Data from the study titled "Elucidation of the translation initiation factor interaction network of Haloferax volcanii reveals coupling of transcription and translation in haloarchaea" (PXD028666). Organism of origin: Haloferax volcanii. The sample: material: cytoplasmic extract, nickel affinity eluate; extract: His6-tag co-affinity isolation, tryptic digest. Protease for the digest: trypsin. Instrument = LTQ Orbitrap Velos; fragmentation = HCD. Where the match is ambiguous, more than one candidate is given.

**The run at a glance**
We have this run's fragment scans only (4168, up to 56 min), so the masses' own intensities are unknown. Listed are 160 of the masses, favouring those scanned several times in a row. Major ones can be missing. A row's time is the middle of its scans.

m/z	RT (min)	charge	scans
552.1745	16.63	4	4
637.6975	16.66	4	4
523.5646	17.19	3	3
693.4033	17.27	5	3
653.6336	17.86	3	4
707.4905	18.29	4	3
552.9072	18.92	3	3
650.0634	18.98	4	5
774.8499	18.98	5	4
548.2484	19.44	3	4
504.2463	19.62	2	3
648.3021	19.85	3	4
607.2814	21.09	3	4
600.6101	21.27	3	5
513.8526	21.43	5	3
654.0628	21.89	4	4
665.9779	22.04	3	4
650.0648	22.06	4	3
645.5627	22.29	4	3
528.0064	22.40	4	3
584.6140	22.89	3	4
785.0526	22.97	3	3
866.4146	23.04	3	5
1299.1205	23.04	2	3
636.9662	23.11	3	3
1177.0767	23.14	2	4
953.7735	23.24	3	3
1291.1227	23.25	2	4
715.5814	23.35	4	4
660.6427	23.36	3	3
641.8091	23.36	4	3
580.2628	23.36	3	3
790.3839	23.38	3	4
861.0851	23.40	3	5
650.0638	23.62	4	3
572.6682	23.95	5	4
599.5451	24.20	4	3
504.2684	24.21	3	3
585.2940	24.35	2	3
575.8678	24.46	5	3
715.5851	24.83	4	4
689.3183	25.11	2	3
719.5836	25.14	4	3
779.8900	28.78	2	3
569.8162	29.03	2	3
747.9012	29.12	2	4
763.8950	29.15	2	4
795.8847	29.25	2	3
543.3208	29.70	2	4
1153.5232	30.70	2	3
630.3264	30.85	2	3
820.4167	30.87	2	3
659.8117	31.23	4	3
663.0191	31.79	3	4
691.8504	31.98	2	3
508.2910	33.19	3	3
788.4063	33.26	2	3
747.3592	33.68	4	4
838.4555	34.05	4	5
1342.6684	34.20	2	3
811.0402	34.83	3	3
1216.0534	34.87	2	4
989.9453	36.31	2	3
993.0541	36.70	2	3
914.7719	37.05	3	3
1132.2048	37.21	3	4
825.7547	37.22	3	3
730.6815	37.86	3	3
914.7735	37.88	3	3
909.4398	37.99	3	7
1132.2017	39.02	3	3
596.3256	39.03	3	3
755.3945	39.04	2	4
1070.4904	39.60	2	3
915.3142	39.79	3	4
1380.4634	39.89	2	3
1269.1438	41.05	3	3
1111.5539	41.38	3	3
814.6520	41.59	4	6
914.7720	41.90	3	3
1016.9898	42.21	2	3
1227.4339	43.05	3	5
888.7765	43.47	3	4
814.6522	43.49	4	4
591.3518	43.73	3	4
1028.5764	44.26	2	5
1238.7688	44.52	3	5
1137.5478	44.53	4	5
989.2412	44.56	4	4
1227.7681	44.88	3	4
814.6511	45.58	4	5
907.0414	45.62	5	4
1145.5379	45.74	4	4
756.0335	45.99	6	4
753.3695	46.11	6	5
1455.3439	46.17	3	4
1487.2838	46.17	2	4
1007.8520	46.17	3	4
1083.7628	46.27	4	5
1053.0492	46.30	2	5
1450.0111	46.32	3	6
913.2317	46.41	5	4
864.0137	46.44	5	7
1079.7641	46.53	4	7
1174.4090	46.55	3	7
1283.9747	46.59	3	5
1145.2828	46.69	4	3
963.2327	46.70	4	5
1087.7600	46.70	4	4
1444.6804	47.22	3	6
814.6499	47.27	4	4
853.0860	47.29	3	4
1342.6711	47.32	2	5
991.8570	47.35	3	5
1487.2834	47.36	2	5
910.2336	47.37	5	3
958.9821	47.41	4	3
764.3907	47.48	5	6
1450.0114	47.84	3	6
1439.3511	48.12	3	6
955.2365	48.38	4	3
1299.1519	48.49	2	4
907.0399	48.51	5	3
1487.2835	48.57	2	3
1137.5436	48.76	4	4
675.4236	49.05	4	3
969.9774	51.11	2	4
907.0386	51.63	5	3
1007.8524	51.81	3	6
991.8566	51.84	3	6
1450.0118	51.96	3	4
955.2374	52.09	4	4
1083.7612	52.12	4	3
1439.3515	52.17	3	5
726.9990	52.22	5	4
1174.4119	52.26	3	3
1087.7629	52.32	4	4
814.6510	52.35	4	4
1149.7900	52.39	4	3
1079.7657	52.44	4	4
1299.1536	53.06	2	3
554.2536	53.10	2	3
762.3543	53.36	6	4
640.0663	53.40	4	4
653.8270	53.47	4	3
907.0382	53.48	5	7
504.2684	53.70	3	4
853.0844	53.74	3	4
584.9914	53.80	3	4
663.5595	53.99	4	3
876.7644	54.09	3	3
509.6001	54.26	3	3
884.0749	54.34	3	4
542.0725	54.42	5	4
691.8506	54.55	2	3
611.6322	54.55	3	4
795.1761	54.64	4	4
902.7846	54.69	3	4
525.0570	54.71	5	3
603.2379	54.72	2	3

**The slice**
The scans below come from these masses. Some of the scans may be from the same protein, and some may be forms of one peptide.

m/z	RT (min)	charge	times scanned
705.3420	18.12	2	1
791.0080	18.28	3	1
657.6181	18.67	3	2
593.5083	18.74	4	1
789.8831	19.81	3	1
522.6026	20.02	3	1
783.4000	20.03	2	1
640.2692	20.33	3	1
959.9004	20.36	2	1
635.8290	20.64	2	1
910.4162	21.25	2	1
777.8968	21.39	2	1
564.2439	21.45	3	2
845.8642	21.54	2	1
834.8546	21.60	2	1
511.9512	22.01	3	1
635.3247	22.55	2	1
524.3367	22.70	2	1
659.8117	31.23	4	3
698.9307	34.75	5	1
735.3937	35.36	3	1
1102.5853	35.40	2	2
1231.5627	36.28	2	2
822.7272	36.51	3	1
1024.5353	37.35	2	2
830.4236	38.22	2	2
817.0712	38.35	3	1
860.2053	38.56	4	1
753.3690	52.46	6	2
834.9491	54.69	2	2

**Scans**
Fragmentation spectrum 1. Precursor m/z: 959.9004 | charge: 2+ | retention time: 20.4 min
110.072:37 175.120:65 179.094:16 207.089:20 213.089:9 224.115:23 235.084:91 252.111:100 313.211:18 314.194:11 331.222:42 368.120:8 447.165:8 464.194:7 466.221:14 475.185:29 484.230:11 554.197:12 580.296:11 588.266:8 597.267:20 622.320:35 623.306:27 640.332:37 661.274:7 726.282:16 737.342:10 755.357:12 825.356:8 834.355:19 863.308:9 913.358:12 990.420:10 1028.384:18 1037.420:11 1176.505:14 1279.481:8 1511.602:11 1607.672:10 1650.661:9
Peptide: NHPDFDWHDDHGDRR (99%)
From: GTP-binding protein (JK351_06720, A0A8T5CPA8)
Explained peaks:
252.111  b2
235.084  b2-NH3
175.120  y1
331.222  y2
110.072  H immonium
640.332  y5
622.320  y5-H2O
475.185  int. PDFD
623.306  y5-NH3
224.115  a2
597.267  y9^2
834.355  y13^2
313.211  y2-H2O
726.282  b6
466.221  int. HGDR
1176.505  y9-NH3
755.357  y6
314.194  y2-NH3
737.342  y6-H2O
990.420  y8-NH3
213.089  int. PD
447.165  b4-NH3
368.120  int. HDD
588.266  y9-H2O^2
1279.481  b10
825.356  y13-H2O^2
464.194  b4

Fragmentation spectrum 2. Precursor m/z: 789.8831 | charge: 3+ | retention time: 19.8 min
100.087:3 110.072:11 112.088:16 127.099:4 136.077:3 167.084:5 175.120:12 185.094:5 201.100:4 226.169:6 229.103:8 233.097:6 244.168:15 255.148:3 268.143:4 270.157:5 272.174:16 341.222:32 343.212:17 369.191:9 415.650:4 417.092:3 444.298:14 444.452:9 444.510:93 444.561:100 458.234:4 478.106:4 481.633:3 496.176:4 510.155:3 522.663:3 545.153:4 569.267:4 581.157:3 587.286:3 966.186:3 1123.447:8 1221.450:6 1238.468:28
Peptide: no reliable match

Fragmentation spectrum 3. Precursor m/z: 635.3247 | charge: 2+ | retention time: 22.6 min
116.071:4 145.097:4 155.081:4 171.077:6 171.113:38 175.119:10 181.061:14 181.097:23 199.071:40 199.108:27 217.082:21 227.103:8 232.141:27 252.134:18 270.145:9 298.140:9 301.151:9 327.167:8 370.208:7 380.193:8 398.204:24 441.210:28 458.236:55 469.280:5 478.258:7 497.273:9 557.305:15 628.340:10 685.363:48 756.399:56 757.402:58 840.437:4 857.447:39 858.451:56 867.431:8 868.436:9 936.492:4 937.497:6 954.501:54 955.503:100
Peptide: ESVPTAGAVPEGR (99%)
From: GTP-binding protein (JK351_06720, A0A8T5CPA8)
Explained peaks:
756.399  y8
458.236  y4
954.501  y10
685.363  y7
199.071  b2-H2O
857.447  y9
171.113  int. AV
441.210  y4-NH3
232.141  y2
199.108  int. PT
398.204  int. PTAGA
181.097  int. PT-H2O
217.082  b2
252.134  int. PTA-H2O
557.305  y5
628.340  y6
175.119  y1
298.140  b3-H2O
270.145  int. PTA
497.273  int. PTAGAV
301.151  int. TAGA
227.103  int. PE
327.167  int. PTAG
936.492  y10-H2O

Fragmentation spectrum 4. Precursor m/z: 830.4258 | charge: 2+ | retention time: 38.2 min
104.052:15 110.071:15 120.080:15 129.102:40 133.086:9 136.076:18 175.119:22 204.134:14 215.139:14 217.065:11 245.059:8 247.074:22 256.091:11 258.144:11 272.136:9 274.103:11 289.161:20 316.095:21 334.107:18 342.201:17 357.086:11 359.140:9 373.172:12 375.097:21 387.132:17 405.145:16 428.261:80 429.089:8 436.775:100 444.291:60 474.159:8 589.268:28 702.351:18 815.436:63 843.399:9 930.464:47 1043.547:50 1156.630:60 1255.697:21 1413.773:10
Peptide: MDSAVLLDLLGNENR (99%)
From: Conditioned medium-induced protein 2 (cmi2, Q8X276)
Explained peaks:
815.436  y7
1156.630  y10
1043.547  y9
930.464  y8
589.268  y5
247.074  b2
175.119  y1
1255.697  y11
316.095  b3-H2O
289.161  y2
334.107  b3
702.351  y6
387.132  b4-H2O
342.201  int. LLD
405.145  b4
104.052  M immonium
373.172  int. DSAV
256.091  int. DSA-H2O
274.103  int. DSA
258.144  int. SAV
1413.773  y13
272.136  y2-NH3

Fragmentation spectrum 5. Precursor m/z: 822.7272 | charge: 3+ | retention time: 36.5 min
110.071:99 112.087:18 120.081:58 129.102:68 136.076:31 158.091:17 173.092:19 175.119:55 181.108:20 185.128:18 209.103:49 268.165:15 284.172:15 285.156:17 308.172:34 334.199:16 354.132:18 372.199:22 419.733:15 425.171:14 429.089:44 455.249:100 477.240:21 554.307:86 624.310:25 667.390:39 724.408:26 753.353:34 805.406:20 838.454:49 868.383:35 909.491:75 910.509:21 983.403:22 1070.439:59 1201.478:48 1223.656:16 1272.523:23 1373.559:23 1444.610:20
Peptide: HAVFVLGNALATAMSDDEFSSAGR (99%)
From: Metal-binding protein (FQA18_15175, A0A558G7V1)
Explained peaks:
455.249  b4
110.071  H immonium
554.307  b5
909.491  b9
1070.439  y10
120.081  F immonium
175.119  y1
209.103  b2
838.454  b8
1201.478  y11
667.390  b6
868.383  y8
308.172  b3
753.353  y7
724.408  b7
624.310  y6
1272.523  y12
1373.559  y13
983.403  y9
372.199  y4-H2O
477.240  y5
1444.610  y14
181.108  a2
173.092  int. AT
112.087  R-NH3 immonium
185.128  int. AL
158.091  y1-NH3
285.156  int. LGN
334.199  b6^2
419.733  b8^2

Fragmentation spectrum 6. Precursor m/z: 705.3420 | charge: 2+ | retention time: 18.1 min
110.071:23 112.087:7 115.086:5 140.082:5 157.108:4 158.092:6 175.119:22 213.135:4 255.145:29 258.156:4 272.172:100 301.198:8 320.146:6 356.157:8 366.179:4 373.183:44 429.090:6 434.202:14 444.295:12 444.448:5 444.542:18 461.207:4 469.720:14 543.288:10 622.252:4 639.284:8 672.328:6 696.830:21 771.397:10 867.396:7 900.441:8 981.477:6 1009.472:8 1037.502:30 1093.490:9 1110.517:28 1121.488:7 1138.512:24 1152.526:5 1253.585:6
Peptide: RTDHEVEAAEPR (99%)
From: NAD(P)/FAD-dependent oxidoreductase (JK351_17155, A0A8T5C4U4)
Explained peaks:
272.172  y2
373.183  b3
1037.502  y9
255.145  y2-NH3
1110.517  a10
1138.512  b10
110.071  H immonium
175.119  y1
696.830  parent-NH3^2
434.202  b7^2
469.720  b8^2
543.288  y5
771.397  y7
639.284  b5
356.157  b3-NH3
900.441  y8
1009.472  b9
1121.488  b10-NH3
867.396  b7
112.087  R-NH3 immonium
158.092  y1-NH3
1253.585  y11
981.477  a9
672.328  y6
1152.526  y10
157.108  y1-H2O
461.207  b8-NH3^2
258.156  b2
366.179  int. HEV

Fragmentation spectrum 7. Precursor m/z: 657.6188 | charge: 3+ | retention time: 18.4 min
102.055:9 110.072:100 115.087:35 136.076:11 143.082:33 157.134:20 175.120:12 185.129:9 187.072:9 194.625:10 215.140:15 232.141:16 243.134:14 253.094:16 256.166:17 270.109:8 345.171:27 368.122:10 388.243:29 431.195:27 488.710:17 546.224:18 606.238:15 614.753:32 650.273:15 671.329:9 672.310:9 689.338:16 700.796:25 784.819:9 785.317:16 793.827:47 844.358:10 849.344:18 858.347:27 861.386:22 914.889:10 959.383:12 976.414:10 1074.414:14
Peptide: AALEGETAHDDGDEGDRGR (99%)
From: GTP-binding protein (JK351_06720, A0A8T5CPA8)
Explained peaks:
110.072  H immonium
793.827  y15^2
115.087  a2
143.082  b2
614.753  y11^2
388.243  y3
345.171  y6^2
858.347  y16^2
431.195  y8^2
700.796  y13^2
861.386  y8
157.134  int. AL-CO
546.224  y10^2
849.344  y16-H2O^2
488.710  y9^2
256.166  b3
689.338  y6
785.317  y15-NH3^2
253.094  int. HD
232.141  y2
650.273  y12^2
606.238  y11-NH3^2
243.134  y4-H2O^2
1074.414  y10-NH3
175.120  y1
959.383  y9-NH3
844.358  y8-NH3
368.122  int. HDD
194.625  y3^2
976.414  y9
914.889  y17^2
185.129  int. AL
784.819  y15-H2O^2
671.329  y6-H2O
187.072  int. EG
102.055  E immonium

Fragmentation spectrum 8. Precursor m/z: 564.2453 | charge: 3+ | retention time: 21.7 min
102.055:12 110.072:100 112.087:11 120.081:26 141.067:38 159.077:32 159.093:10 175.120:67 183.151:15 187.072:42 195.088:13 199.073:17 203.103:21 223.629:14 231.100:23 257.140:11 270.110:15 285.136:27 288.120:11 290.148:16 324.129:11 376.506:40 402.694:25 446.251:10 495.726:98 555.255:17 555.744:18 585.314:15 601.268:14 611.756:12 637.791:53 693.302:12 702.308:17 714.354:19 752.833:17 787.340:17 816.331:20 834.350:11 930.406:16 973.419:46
Peptide: ADTEFHGEWGDRDR (99%)
From: NAD(P)/FAD-dependent oxidoreductase (JK351_17155, A0A8T5C4U4)
Explained peaks:
110.072  H immonium
495.726  y8^2
175.120  y1
637.791  y10^2
973.419  y8-NH3
187.072  b2
159.077  a2
285.136  int. FH
120.081  F immonium
402.694  y6^2
231.100  int. TE
203.103  int. TE-CO
555.744  y9-NH3^2
787.340  y6-NH3
555.255  y9-H2O^2
702.308  y11^2
752.833  y12^2
290.148  y2
270.110  b3-H2O
601.268  y5-NH3
223.629  y3^2
195.088  int. HG
693.302  y11-H2O^2
102.055  E immonium
112.087  R-NH3 immonium
288.120  b3
324.129  int. HGE
257.140  int. FH-CO
446.251  y3
159.093  W immonium

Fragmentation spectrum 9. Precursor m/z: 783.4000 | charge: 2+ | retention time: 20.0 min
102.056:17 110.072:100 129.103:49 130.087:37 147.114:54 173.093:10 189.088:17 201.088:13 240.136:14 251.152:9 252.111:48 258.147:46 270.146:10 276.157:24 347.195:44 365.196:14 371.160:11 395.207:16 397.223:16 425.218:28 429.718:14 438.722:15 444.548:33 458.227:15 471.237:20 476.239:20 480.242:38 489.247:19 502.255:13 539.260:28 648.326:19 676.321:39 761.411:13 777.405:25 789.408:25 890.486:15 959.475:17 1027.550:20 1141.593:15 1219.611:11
Peptide: STVHNHLSTLEAEK (99%)
From: Helix-turn-helix domain-containing protein (FQA18_09180, A0A558GAX7)
Explained peaks:
110.072  H immonium
147.114  y1
129.103  y1-H2O
252.111  int. HN
258.147  y2-H2O
347.195  y3
676.321  b6
480.242  b9-H2O^2
130.087  y1-NH3
539.260  b5
425.218  b4
777.405  y7
789.408  b7
276.157  y2
1027.550  y9
476.239  y4
489.247  b9^2
648.326  a6
959.475  b9-H2O
189.088  b2
102.056  E immonium
397.223  a4
395.207  b7^2
458.227  y4-H2O
1141.593  y10
438.722  b8^2
890.486  y8
365.196  int. NHL
429.718  b8-H2O^2
201.088  int. EA
502.255  int. HNHL
761.411  a7
1219.611  b11
173.093  int. EA-CO
270.146  b3-H2O
251.152  int. HL

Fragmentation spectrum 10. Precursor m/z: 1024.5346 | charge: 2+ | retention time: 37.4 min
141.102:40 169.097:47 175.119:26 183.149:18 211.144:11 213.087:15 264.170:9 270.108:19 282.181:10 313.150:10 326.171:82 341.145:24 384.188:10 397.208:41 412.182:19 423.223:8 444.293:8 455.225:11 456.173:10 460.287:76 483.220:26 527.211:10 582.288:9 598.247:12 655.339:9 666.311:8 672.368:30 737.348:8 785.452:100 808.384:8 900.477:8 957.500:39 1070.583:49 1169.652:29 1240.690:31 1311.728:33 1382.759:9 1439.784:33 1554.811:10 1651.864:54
Peptide: APLDPDGAAAVLGDLPDSVVR (99%)
From: GTP-binding protein (JK351_06720, A0A8T5CPA8)
Explained peaks:
785.452  y7
326.171  int. PLD
460.287  y4
1651.864  y17
1070.583  y10
169.097  b2
397.208  b4
141.102  a2
957.500  y9
1311.728  y13
1439.784  y15
1240.690  y12
672.368  y6
1169.652  y11
175.119  y1
483.220  int. PDGAAA
341.145  int. PDGA
412.182  int. PDGAA
270.108  int. PDG
183.149  int. PL-CO
213.087  int. DP
211.144  int. PL
282.181  b3
1554.811  y16
1382.759  y14
264.170  b3-H2O
655.339  y6-NH3
900.477  y8
737.348  b8
423.223  int. PLDP
808.384  b9
666.311  b7

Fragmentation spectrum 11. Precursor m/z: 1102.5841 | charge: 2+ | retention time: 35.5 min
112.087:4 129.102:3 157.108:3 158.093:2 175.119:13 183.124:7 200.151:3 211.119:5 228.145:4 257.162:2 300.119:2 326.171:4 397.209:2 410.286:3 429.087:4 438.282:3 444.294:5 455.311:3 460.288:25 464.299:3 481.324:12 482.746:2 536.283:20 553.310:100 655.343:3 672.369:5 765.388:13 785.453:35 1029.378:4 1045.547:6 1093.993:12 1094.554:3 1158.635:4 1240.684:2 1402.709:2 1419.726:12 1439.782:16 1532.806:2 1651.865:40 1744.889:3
Compared with scan 10, this peptide measures about 156.10 Da heavier. The peaks in common include scan 10's y1, y4, y6, y7, y12, y15 and y17. Shifted by that mass: that scan's b3 to 438.282 (b4 here), b4 to 553.310 (b5 here).
Peptide: RAPLDPDGAAAVLGDLPDSVVR (90%)
From: GTP-binding protein (JK351_06720, A0A8T5CPA8)
Explained peaks:
553.310  b5
1651.865  y17
785.453  y7
460.288  y4
536.283  b5-NH3
1439.782  y15
175.119  y1
765.388  b7
1419.726  b15
672.369  y6
211.119  b2-NH3
326.171  int. PLD
112.087  R-NH3 immonium
228.145  b2
1744.889  b18
157.108  y1-H2O
655.343  y6-NH3
410.286  a4
438.282  b4
200.151  a2
1532.806  b16
158.093  y1-NH3
257.162  y2-NH3
300.119  int. PDS
1402.709  b15-NH3
1240.684  y12
397.209  int. APLD

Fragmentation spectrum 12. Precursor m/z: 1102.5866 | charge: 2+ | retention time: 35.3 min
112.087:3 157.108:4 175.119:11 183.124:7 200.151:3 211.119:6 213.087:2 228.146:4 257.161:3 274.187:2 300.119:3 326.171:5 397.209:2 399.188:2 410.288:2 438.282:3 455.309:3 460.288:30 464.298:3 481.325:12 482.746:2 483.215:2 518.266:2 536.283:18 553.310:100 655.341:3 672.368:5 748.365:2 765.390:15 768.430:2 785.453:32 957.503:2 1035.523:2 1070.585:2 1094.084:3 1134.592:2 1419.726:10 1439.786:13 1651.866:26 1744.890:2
The same precursor as scan 11 and at about the same time. Shared peaks include scan 11's b15, b18, y1, y4, y6, y7, y15 and y17.
Peptide: RAPLDPDGAAAVLGDLPDSVVR (99%)
From: GTP-binding protein (JK351_06720, A0A8T5CPA8)
Explained peaks:
553.310  b5
785.453  y7
460.288  y4
1651.866  y17
536.283  b5-NH3
765.390  b7
1439.786  y15
175.119  y1
1419.726  b15
211.119  b2-NH3
672.368  y6
326.171  int. PLD
228.146  b2
157.108  y1-H2O
257.161  y2-NH3
438.282  b4
300.119  int. PDS
200.151  a2
655.341  y6-NH3
1094.084  parent-NH3^2
112.087  R-NH3 immonium
1035.523  b11
399.188  int. PDSV
1744.890  b18
748.365  b7-NH3
518.266  b11^2
410.288  a4
213.087  int. DP
957.503  y9
1070.585  y10
768.430  y7-NH3
274.187  y2
397.209  int. APLD
1134.592  b12

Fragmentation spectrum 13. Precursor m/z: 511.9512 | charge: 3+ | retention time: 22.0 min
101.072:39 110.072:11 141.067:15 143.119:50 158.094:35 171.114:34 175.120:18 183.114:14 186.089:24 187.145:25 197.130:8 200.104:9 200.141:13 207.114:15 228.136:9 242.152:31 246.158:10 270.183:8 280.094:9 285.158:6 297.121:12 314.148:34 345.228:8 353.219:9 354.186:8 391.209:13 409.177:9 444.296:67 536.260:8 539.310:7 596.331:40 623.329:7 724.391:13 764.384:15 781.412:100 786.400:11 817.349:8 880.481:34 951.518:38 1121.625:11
Peptide: NAQVGIAVGQGGHVAR (90%)
From: NAD(P)/FAD-dependent oxidoreductase (JK351_17155, A0A8T5C4U4)
Explained peaks:
781.412  y8
143.119  int. GI-CO
596.331  y6
101.072  Q immonium
951.518  y10
158.094  a2
314.148  b3
880.481  y9
171.114  int. GI
242.152  int. GIA
186.089  b2
175.120  y1
764.384  y8-NH3
200.141  int. QV-CO
724.391  y7
391.209  y8^2
297.121  b3-NH3
1121.625  y12
110.072  H immonium
246.158  y2
200.104  int. AQ
228.136  int. QV
354.186  y7-NH3^2
270.183  int. VGI
345.228  y3
539.310  y5
285.158  int. QVG

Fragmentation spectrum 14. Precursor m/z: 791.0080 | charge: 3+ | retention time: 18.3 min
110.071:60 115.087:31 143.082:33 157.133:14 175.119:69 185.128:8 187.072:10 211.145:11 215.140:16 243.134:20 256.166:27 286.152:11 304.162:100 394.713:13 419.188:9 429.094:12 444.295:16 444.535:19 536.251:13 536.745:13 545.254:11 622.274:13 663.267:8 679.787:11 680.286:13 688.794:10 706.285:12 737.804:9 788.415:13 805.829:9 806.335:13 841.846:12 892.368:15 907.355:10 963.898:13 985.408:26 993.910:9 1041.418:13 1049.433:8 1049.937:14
Against scan 7, the neutral mass is about 400.17 Da heavier. The peaks in common include scan 7's b2, b3 and y1. Moved by the same mass, divided by the ion's charge: that scan's y3 to 788.415 (y6 here), y3^2 to 394.713 (y6^2 here), y6^2 to 545.254 (y9^2 here), y9^2 to 688.794 (y12^2 here), y15^2 to 993.910 (y18^2 here).
Peptide: AALEGETAHDDGDEGDRGRDER (90%)
From: GTP-binding protein (JK351_06720, A0A8T5CPA8)
Explained peaks:
304.162  y2
175.119  y1
110.071  H immonium
143.082  b2
115.087  a2
256.166  b3
985.408  y18-NH3^2
243.134  int. LE
215.140  int. LE-CO
892.368  y16-NH3^2
1049.937  y19-H2O^2+i
157.133  int. AL-CO
622.274  y11-H2O^2
536.251  y9-H2O^2
536.745  y9-NH3^2
680.286  y12-NH3^2
394.713  y6^2
788.415  y6
806.335  y14-H2O^2+i
706.285  b14^2
841.846  y15-NH3^2
679.787  y12-H2O^2
545.254  y9^2
286.152  y2-H2O
187.072  int. EG
688.794  y12^2
419.188  y3
805.829  y14-H2O^2
993.910  y18^2
1049.433  y19-H2O^2
185.128  int. AL

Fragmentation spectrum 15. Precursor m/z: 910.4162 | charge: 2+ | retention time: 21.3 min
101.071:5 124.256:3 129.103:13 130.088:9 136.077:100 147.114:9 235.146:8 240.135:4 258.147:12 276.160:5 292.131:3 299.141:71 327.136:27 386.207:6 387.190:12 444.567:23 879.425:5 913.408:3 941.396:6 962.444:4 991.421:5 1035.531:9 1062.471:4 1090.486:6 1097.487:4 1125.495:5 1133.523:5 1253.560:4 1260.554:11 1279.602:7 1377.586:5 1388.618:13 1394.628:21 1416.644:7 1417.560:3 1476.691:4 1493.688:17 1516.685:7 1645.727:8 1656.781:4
Peptide: YYVDEDRPSYQQEK (90%)
From: 2-ketoglutarate ferredoxin oxidoreductase subunit beta (G3A49_09720, A0A6C0UZH6)
Explained peaks:
136.077  Y immonium
299.141  a2
327.136  b2
1394.628  y11
1493.688  y12
129.103  y1-H2O
258.147  y2-H2O
387.190  y3-NH3
1035.531  y8
147.114  y1
130.088  y1-NH3
1279.602  y10
386.207  y3-H2O
101.071  Q immonium
1125.495  b9
879.425  y7
1133.523  y9-NH3
276.160  y2
292.131  int. YQ

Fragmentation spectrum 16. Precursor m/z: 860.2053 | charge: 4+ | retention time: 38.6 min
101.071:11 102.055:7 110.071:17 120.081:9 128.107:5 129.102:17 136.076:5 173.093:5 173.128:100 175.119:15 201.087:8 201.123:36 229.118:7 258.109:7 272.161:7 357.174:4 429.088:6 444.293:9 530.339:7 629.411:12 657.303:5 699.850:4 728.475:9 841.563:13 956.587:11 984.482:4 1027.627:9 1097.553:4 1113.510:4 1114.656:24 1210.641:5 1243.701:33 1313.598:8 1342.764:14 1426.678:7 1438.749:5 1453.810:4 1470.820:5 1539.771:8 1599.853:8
Peptide: TVAEEGDGSVRPLSDLLVEQVESADLVVLNKR (90%)
From: GTP-binding protein (JK351_06720, A0A8T5CPA8)
Explained peaks:
173.128  a2
201.123  b2
1243.701  y11
1114.656  y10
175.119  y1
1342.764  y12
841.563  y7
629.411  y5
956.587  y8
101.071  Q immonium
1027.627  y9
728.475  y6
201.087  int. AE
1599.853  y14
530.339  y4
102.055  E immonium
258.109  int. EQ
229.118  int. DL
272.161  b3
1470.820  y13
173.093  int. AE-CO
1453.810  y13-NH3
699.850  b14^2
357.174  int. VEQ

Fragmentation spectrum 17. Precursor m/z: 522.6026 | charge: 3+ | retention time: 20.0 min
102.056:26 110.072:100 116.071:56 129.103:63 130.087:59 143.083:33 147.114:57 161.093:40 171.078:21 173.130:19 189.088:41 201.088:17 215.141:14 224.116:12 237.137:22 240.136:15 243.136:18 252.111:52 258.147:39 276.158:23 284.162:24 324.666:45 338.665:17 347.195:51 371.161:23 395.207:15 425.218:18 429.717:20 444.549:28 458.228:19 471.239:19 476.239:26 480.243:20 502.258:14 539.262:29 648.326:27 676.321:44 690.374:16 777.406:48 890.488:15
The same neutral mass as scan 9, in a different charge state and at about the same time. Recurring here: scan 9's b6, b7^2, y1, y2, y3, y4, y7 and y8.
Peptide: STVHNHLSTLEAEK (99%)
From: Helix-turn-helix domain-containing protein (FQA18_09180, A0A558GAX7)
Explained peaks:
110.072  H immonium
129.103  y1-H2O
130.087  y1-NH3
147.114  y1
252.111  int. HN
347.195  y3
777.406  y7
676.321  b6
189.088  b2
161.093  a2
258.147  y2-H2O
539.262  b5
648.326  a6
102.056  E immonium
476.239  y4
276.158  y2
237.137  int. VH
171.078  b2-H2O
429.717  b8-H2O^2
480.243  b9-H2O^2
458.228  y4-H2O
243.136  int. LE
425.218  b4
338.665  b6^2
201.088  int. EA
690.374  y6
890.488  y8
395.207  b7^2
215.141  int. TL
502.258  int. HNHL
224.116  int. HN-CO

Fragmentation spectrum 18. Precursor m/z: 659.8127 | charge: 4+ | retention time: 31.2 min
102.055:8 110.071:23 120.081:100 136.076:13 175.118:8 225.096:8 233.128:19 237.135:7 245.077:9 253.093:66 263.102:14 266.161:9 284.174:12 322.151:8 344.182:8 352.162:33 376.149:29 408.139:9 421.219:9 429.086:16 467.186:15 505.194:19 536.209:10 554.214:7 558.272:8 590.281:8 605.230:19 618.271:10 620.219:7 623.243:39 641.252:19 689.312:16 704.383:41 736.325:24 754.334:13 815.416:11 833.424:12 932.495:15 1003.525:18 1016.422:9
Peptide: DHVDSSLFDPYDELAVEPSHVHK (99%)
From: Metal-binding protein (FQA18_15175, A0A558G7V1)
Explained peaks:
120.081  F immonium
253.093  b2
704.383  y6
623.243  b6-H2O
352.162  b3
376.149  int. DPY
736.325  b7-H2O
110.071  H immonium
641.252  b6
505.194  int. PYDE
1003.525  y9
689.312  int. PYDELA
467.186  b4
932.495  y8
263.102  int. FD
754.334  b7
136.076  Y immonium
833.424  y7
284.174  y2
815.416  y7-H2O
536.209  b5-H2O
1016.422  b9
421.219  int. PSHV
266.161  y2-H2O
408.139  int. YDE
245.077  int. DE
102.055  E immonium
344.182  y6-NH3^2
322.151  int. PSH
225.096  a2
554.214  b5
237.135  int. HV

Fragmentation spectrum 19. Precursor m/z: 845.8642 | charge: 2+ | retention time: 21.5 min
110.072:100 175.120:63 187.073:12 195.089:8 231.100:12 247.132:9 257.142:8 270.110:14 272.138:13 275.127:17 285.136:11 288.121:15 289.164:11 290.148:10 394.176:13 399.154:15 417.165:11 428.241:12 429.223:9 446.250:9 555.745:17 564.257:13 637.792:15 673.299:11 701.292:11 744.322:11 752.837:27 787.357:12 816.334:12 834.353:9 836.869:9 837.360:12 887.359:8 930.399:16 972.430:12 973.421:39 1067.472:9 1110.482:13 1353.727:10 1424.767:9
Same neutral mass as scan 8, in a different charge state and at about the same time. Recurring here: scan 8's b2, b3, y1, y2, y3, y10^2 and y12^2.
Peptide: ADTEFHGEWGDRDR (99%)
From: NAD(P)/FAD-dependent oxidoreductase (JK351_17155, A0A8T5C4U4)
Explained peaks:
110.072  H immonium
175.120  y1
973.421  y8-NH3
752.837  y12^2
555.745  y9-NH3^2
637.792  y10^2
288.121  b3
399.154  b4-H2O
270.110  b3-H2O
1110.482  y9-NH3
564.257  y9^2
272.138  y2-H2O
187.073  b2
787.357  y6-NH3
231.100  int. TE
428.241  y3-H2O
972.430  y8-H2O
837.360  parent-NH3^2
285.136  int. FH
417.165  b4
701.292  b6
673.299  a6
744.322  y12-NH3^2
290.148  y2
836.869  parent-H2O^2
446.250  y3
429.223  y3-NH3
257.142  int. FH-CO
195.089  int. HG
887.359  b8

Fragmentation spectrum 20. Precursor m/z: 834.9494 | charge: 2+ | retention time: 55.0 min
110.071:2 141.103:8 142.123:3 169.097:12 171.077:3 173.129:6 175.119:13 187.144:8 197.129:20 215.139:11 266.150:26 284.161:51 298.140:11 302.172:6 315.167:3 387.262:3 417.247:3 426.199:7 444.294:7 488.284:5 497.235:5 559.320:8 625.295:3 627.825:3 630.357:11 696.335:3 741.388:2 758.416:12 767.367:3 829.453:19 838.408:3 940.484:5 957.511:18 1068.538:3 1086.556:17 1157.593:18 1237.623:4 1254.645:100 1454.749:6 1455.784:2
Peptide: ITSLPAEQAQAAALER (99%)
From: Transcriptional regulator (FQA18_17945, A0A558FYM5)
Explained peaks:
1254.645  y12
284.161  b3-H2O
197.129  b2-H2O
829.453  y8
957.511  y9
1157.593  y11
1086.556  y10
175.119  y1
169.097  int. PA
758.416  y7
630.357  y6
298.140  int. PAE
215.139  b2
559.320  y5
141.103  int. PA-CO
187.144  a2
426.199  int. PAEQ
1454.749  y14
302.172  b3
488.284  y4
940.484  y9-NH3
497.235  int. PAEQA
1237.623  y12-NH3
417.247  y3
625.295  int. PAEQAQ
627.825  y12^2
1068.538  y10-H2O
741.388  y7-NH3

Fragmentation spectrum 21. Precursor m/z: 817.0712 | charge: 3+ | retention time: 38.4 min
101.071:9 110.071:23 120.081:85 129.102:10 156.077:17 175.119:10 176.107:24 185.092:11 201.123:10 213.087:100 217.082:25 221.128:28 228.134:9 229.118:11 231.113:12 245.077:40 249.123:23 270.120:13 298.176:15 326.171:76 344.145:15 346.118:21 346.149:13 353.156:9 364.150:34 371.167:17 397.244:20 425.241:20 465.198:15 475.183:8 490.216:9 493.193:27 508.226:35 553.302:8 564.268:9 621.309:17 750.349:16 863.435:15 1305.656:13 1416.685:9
Peptide: FTDEVPDIVQSAANVIELHTNH (99%)
From: Helix-turn-helix domain-containing protein (FQA18_09180, A0A558GAX7)
Explained peaks:
213.087  int. PD
120.081  F immonium
326.171  int. EVP
245.077  int. DE
508.226  y4
364.150  b3
221.128  a2
493.193  b4
217.082  int. TD
110.071  H immonium
249.123  b2
425.241  int. VPDI
371.167  y3
621.309  y5
156.077  y1
750.349  y6
863.435  y7
344.145  int. DEV
465.198  a4
1305.656  y12
270.120  y2
231.113  b2-H2O
185.092  int. PD-CO
229.118  int. EV
201.123  int. EV-CO
228.134  int. VQ
490.216  y4-H2O
101.071  Q immonium
1416.685  y13-NH3
353.156  y3-H2O
475.183  b4-H2O

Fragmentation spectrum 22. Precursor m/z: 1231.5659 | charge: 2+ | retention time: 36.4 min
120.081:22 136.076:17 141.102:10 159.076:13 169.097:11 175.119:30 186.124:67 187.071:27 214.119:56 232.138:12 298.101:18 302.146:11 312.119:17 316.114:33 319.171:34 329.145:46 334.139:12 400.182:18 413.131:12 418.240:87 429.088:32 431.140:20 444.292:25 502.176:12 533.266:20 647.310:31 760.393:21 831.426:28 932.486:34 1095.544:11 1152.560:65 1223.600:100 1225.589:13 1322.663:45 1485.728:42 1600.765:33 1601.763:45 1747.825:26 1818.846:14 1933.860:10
Peptide: NVDAEDAFDYVAGYTAINDVSGR (90%)
From: DUF2437 domain-containing protein (FQA18_02805, A0A558GEA2)
Explained peaks:
1223.600  y12
418.240  y4
186.124  a2
1152.560  y11
214.119  b2
329.145  b3
1601.763  y15+i
1322.663  y13
1485.728  y14
932.486  y9
319.171  y3
316.114  int. DAE
1600.765  y15
647.310  y6
175.119  y1
831.426  y8
187.071  int. DA
1747.825  y16
120.081  F immonium
760.393  y7
431.140  int. DAED
533.266  y5
400.182  b4
298.101  int. DAE-H2O
136.076  Y immonium
312.119  b3-NH3
1818.846  y17
159.076  int. DA-CO
334.139  int. DAF
232.138  y2
302.146  y3-NH3
1095.544  y10

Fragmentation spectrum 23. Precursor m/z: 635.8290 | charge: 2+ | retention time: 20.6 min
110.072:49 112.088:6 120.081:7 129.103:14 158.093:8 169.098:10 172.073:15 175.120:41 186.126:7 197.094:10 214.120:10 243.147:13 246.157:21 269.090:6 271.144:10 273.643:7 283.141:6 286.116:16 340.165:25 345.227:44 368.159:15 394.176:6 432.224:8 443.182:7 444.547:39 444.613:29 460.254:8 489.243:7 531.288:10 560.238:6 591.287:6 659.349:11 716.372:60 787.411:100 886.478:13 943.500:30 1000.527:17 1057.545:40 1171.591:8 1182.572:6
Peptide: VNGGGVAGQADAVR (99%)
From: Small ribosomal subunit protein uS9 (rps9, A0A558G969)
Explained peaks:
787.411  y8
716.372  y7
345.227  y3
175.120  y1
1057.545  y12
943.500  y10
1000.527  y11
286.116  int. NGGG
172.073  int. NG
368.159  b5-NH3
886.478  y9
243.147  a3
659.349  y6
531.288  y5
214.120  b2
271.144  b3
197.094  b2-NH3
1171.591  y13
158.093  y1-NH3
460.254  y4
186.126  a2
112.088  R-NH3 immonium

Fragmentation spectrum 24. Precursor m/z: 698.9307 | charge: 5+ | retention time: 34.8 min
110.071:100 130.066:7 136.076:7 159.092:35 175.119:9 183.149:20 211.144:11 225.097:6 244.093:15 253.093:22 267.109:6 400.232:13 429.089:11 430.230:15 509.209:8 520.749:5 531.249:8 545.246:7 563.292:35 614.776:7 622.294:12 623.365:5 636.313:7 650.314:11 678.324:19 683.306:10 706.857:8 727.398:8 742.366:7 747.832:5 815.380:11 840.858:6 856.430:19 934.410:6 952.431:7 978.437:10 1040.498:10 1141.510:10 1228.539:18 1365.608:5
Peptide: HDQGALWGSHPILALDVWEHSYYHDYGPAR (99%)
From: Superoxide dismutase [Mn] 1 (sod1, Q03300) (or a close relative)
Explained peaks:
110.071  H immonium
563.292  y5
159.092  W immonium
253.093  b2
183.149  int. PI-CO
678.324  y6
856.430  b16^2
1228.539  y10
244.093  int. DQ
400.232  y4
622.294  b6
211.144  int. PI
815.380  y7
650.314  b12^2
683.306  y11^2
978.437  y8
1141.510  y9
175.119  y1
706.857  b13^2
509.209  b5
545.246  b10^2
742.366  b14^2
952.431  b9
614.776  y10^2
136.076  Y immonium
840.858  y13^2
267.109  int. EH
225.097  a2
934.410  b9-H2O
1365.608  y11
747.832  y12^2

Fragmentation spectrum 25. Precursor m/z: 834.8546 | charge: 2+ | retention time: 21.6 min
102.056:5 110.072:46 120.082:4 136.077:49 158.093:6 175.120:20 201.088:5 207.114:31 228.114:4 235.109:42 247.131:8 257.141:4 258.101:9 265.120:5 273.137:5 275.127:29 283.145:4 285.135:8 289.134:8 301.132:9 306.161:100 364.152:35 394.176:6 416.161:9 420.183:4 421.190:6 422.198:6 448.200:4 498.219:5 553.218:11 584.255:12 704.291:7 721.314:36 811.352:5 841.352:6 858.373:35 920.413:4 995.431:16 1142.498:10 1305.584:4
Peptide: YAEYFHHHYDMR (99%)
From: a variant or close relative of NAD-dependent epimerase/dehydratase family protein (JK351_11940, A0A8T5C4A5)
Explained peaks:
306.161  y2
136.077  Y immonium
110.072  H immonium
235.109  b2
721.314  y5
364.152  b3
858.373  y6
207.114  a2
275.127  int. HH
175.120  y1
995.431  y7
584.255  y4
553.218  int. HHYD
1142.498  y8
416.161  int. HYD
301.132  int. HY
285.135  int. FH
247.131  int. HH-CO
289.134  y2-NH3
704.291  y5-NH3
421.190  y3
422.198  int. FHH
158.093  y1-NH3
841.352  y6-NH3
201.088  int. AE
102.056  E immonium
811.352  b6
273.137  int. HY-CO
498.219  y7^2
257.141  int. FH-CO
448.200  int. YFH
120.082  F immonium

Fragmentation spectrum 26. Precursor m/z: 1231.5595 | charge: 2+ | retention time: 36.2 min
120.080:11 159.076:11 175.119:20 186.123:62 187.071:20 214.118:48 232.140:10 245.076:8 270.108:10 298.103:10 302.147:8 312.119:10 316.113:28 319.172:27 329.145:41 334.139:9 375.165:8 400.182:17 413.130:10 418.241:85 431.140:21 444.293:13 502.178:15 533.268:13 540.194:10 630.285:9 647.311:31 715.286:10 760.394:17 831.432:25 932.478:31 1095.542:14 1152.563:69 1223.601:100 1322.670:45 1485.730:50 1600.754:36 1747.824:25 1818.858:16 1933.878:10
The same precursor as scan 22 and at about the same time. Shared peaks include that scan's y10, y11, y12, y13, y14, y15, y16 and y17.
Peptide: NVDAEDAFDYVAGYTAINDVSGR (99%)
From: DUF2437 domain-containing protein (FQA18_02805, A0A558GEA2)
Explained peaks:
1223.601  y12
418.241  y4
1152.563  y11
186.123  a2
1485.730  y14
214.118  b2
1322.670  y13
329.145  b3
1600.754  y15
932.478  y9
647.311  y6
316.113  int. DAE
319.172  y3
831.432  y8
1747.824  y16
431.140  int. DAED
175.119  y1
187.071  int. DA
400.182  b4
760.394  y7
1818.858  y17
1095.542  y10
533.268  y5
159.076  int. DA-CO
120.080  F immonium
232.140  y2
1933.878  y18
298.103  int. DAE-H2O
715.286  b7
312.119  b3-NH3
630.285  y6-NH3
334.139  int. DAF
302.147  y3-NH3
245.076  int. ED

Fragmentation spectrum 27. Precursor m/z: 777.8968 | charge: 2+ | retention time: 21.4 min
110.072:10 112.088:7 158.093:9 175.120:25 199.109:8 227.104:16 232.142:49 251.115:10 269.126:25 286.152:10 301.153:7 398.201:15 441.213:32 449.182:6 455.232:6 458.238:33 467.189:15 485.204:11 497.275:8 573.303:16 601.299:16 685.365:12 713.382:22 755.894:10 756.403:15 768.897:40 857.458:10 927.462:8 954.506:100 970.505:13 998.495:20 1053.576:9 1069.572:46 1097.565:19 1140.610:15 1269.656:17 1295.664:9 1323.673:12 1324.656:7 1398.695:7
Relative to scan 3, this peptide measures about 285.14 Da heavier. Recurring here: scan 3's y1, y2, y4, y7, y8, y9 and y10.
Peptide: ERESVPTAGAVPEGR (99%)
From: GTP-binding protein (JK351_06720, A0A8T5CPA8)
Explained peaks:
954.506  y10
232.142  y2
1069.572  a11
768.897  parent-H2O^2
458.238  y4
441.213  y4-NH3
175.120  y1
269.126  b2-NH3
713.382  y14^2
998.495  b10
1097.565  b11
1269.656  y13
227.104  int. PE
573.303  a5
601.299  b5
756.403  y8
1140.610  y12
970.505  a10
685.365  y7
1323.673  b13
485.204  b4-NH3
857.458  y9
286.152  b2
158.093  y1-NH3
1295.664  a13
1053.576  y11
927.462  b9
199.109  int. PT
497.275  int. PTAGAV
301.153  int. TAGA
112.088  R-NH3 immonium
455.232  b9-H2O^2

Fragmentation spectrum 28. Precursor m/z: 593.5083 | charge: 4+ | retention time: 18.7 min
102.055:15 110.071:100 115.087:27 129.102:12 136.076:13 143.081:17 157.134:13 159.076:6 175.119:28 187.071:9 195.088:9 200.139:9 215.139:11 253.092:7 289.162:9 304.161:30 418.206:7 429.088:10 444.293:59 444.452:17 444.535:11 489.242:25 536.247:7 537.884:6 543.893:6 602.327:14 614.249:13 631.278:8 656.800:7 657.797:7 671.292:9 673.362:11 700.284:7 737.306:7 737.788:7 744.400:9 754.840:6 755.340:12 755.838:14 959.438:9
The same neutral mass as scan 14, at another charge and at about the same time. Recurring here: that scan's b2, y1 and y2.
Peptide: AALEGETAHDDGDEGDRGRDER (60%)
From: GTP-binding protein (JK351_06720, A0A8T5CPA8), if the peptide is right
Explained peaks:
110.071  H immonium
304.161  y2
175.119  y1
115.087  a2
143.081  b2
102.055  E immonium
631.278  y11^2
536.247  y9-H2O^2
737.306  y13-H2O^2
737.788  y13-NH3^2

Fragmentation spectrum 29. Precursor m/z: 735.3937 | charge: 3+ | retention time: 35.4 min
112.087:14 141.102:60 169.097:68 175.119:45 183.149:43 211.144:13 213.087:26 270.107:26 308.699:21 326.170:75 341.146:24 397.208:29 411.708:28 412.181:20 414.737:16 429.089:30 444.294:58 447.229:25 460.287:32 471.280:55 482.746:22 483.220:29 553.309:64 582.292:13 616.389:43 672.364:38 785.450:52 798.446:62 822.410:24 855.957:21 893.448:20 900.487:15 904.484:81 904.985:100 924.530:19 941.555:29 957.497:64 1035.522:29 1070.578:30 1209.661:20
Same neutral mass as scan 12, in a different charge state and at about the same time. The peaks in common include scan 12's b5, b11, y1, y4, y6, y7, y9 and y10.
Peptide: RAPLDPDGAAAVLGDLPDSVVR (99%)
From: GTP-binding protein (JK351_06720, A0A8T5CPA8)
Explained peaks:
326.170  int. PLD
957.497  y9
553.309  b5
785.450  y7
175.119  y1
672.364  y6
460.287  y4
1070.578  y10
1035.522  b11
397.208  int. APLD
483.220  int. PDGAAA
411.708  b8^2
270.107  int. PDG
447.229  b9^2
822.410  b8
341.146  int. PDGA
482.746  b10^2
893.448  b9
412.181  int. PDGAA
900.487  y8
112.087  R-NH3 immonium

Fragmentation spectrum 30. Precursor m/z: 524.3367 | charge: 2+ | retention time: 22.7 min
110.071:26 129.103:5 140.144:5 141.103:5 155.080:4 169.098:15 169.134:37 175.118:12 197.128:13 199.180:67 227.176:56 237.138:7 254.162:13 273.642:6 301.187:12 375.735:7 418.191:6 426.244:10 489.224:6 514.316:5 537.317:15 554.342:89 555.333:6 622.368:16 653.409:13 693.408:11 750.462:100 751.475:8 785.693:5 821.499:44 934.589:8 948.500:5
Peptide: LLAPVPRPGK (99%)
From: DUF2437 domain-containing protein (FQA18_02805, A0A558GEA2)
Explained peaks:
750.462  y7
554.342  y5
199.180  a2
227.176  b2
821.499  y8
169.134  int. PV-CO
537.317  y5-NH3
169.098  int. AP
653.409  y6
254.162  int. PR
197.128  int. PV
301.187  y3
934.589  y9
375.735  y7^2
129.103  y1-H2O
141.103  int. AP-CO
155.080  int. PG

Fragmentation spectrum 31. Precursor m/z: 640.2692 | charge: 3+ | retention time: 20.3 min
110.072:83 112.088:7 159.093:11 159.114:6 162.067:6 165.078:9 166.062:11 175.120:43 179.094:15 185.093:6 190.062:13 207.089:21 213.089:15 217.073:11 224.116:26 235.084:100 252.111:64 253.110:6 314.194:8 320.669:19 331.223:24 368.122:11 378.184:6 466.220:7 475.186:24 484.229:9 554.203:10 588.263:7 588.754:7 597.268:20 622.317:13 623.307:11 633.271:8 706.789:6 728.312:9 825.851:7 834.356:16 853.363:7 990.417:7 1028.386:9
The same neutral mass as scan 1, at another charge and at about the same time. The peaks in common include scan 1's b2, y1, y2, y9^2 and y13^2.
Peptide: NHPDFDWHDDHGDRR (99%)
From: GTP-binding protein (JK351_06720, A0A8T5CPA8)
Explained peaks:
235.084  b2-NH3
110.072  H immonium
252.111  b2
175.120  y1
224.116  a2
475.186  int. PDFD
331.223  y2
597.268  y9^2
320.669  y5^2
834.356  y13^2
213.089  int. PD
622.317  y5-H2O
623.307  y5-NH3
368.122  int. HDD
159.093  W immonium
554.203  int. DWHD
728.312  y11^2
314.194  y2-NH3
825.851  y13-NH3^2
588.754  y9-NH3^2
466.220  int. HGDR
588.263  y9-H2O^2
990.417  y8-NH3
112.088  R-NH3 immonium
853.363  y7-NH3
378.184  y6^2
185.093  int. PD-CO

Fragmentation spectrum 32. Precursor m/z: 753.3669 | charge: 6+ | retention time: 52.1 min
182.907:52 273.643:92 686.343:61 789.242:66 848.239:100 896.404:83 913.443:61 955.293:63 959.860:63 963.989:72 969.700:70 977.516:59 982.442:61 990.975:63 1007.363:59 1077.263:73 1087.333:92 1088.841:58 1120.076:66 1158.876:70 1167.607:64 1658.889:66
Peptide: unidentified

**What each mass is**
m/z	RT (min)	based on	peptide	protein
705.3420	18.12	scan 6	RTDHEVEAAEPR	NAD(P)/FAD-dependent oxidoreductase (A0A8T5C4U4)
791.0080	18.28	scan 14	AALEGETAHDDGDEGDRGRDER	GTP-binding protein (A0A8T5CPA8)
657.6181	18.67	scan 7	AALEGETAHDDGDEGDRGR	GTP-binding protein (A0A8T5CPA8)
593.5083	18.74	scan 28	AALEGETAHDDGDEGDRGRDER (uncertain)	GTP-binding protein (A0A8T5CPA8), if the peptide is right
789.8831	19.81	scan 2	not assigned	-
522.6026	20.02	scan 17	STVHNHLSTLEAEK	Helix-turn-helix domain-containing protein (A0A558GAX7)
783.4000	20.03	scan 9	STVHNHLSTLEAEK	Helix-turn-helix domain-containing protein (A0A558GAX7)
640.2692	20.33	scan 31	NHPDFDWHDDHGDRR	GTP-binding protein (A0A8T5CPA8)
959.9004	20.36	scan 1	NHPDFDWHDDHGDRR	GTP-binding protein (A0A8T5CPA8)
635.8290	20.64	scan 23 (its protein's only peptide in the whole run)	VNGGGVAGQADAVR	rps9 (rests on one peptide)
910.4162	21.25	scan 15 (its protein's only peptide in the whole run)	YYVDEDRPSYQQEK	2-ketoglutarate ferredoxin oxidoreductase subunit beta (A0A6C0UZH6) (rests on one peptide)
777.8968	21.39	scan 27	ERESVPTAGAVPEGR	GTP-binding protein (A0A8T5CPA8)
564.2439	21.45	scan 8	ADTEFHGEWGDRDR	NAD(P)/FAD-dependent oxidoreductase (A0A8T5C4U4)
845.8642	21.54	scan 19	ADTEFHGEWGDRDR	NAD(P)/FAD-dependent oxidoreductase (A0A8T5C4U4)
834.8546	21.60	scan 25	YAEYFHHHYDMR	a variant or close relative of NAD-dependent epimerase/dehydratase family protein (A0A8T5C4A5)
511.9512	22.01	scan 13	NAQVGIAVGQGGHVAR	NAD(P)/FAD-dependent oxidoreductase (A0A8T5C4U4)
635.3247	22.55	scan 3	ESVPTAGAVPEGR	GTP-binding protein (A0A8T5CPA8)
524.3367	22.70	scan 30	LLAPVPRPGK	DUF2437 domain-containing protein (A0A558GEA2)
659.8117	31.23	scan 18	DHVDSSLFDPYDELAVEPSHVHK	Metal-binding protein (A0A558G7V1)
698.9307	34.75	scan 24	HDQGALWGSHPILALDVWEHSYYHDYGPAR	sod1 (or a close relative)
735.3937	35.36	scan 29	RAPLDPDGAAAVLGDLPDSVVR	GTP-binding protein (A0A8T5CPA8)
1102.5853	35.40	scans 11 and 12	RAPLDPDGAAAVLGDLPDSVVR	GTP-binding protein (A0A8T5CPA8)
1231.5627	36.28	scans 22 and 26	NVDAEDAFDYVAGYTAINDVSGR	DUF2437 domain-containing protein (A0A558GEA2)
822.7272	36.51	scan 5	HAVFVLGNALATAMSDDEFSSAGR	Metal-binding protein (A0A558G7V1)
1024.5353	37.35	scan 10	APLDPDGAAAVLGDLPDSVVR	GTP-binding protein (A0A8T5CPA8)
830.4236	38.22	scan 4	MDSAVLLDLLGNENR	cmi2
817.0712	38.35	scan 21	FTDEVPDIVQSAANVIELHTNH	Helix-turn-helix domain-containing protein (A0A558GAX7)
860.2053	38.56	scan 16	TVAEEGDGSVRPLSDLLVEQVESADLVVLNKR	GTP-binding protein (A0A8T5CPA8)
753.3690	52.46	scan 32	not assigned	-
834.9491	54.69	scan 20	ITSLPAEQAQAAALER	Transcriptional regulator (A0A558FYM5)

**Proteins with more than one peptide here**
- Scans 1, 3, 7, 10, 11, 12, 14, 16, 27, 29 and 31: 8 peptides of GTP-binding protein (JK351_06720, A0A8T5CPA8). These scans cover residues 149-180, 232-253, 293-314, 361-375 and 426-440 of its 441 residues. Scan 28 may belong here too.
- Scans 5 and 18: 2 peptides of Metal-binding protein (FQA18_15175, A0A558G7V1). These scans cover residues 24-46 and 53-76 of its 92 residues.
- Scans 6, 8, 13 and 19: 3 peptides of NAD(P)/FAD-dependent oxidoreductase (JK351_17155, A0A8T5C4U4). These scans cover residues 192-207, 232-245 and 281-292 of its 329 residues.
- Scans 9, 17 and 21: 2 peptides of Helix-turn-helix domain-containing protein (FQA18_09180, A0A558GAX7). These scans cover residues 42-55 and 232-253 of its 253 residues.
- Scans 22, 26 and 30: 2 peptides of DUF2437 domain-containing protein (FQA18_02805, A0A558GEA2). These scans cover residues 65-74 and 139-161 of its 283 residues.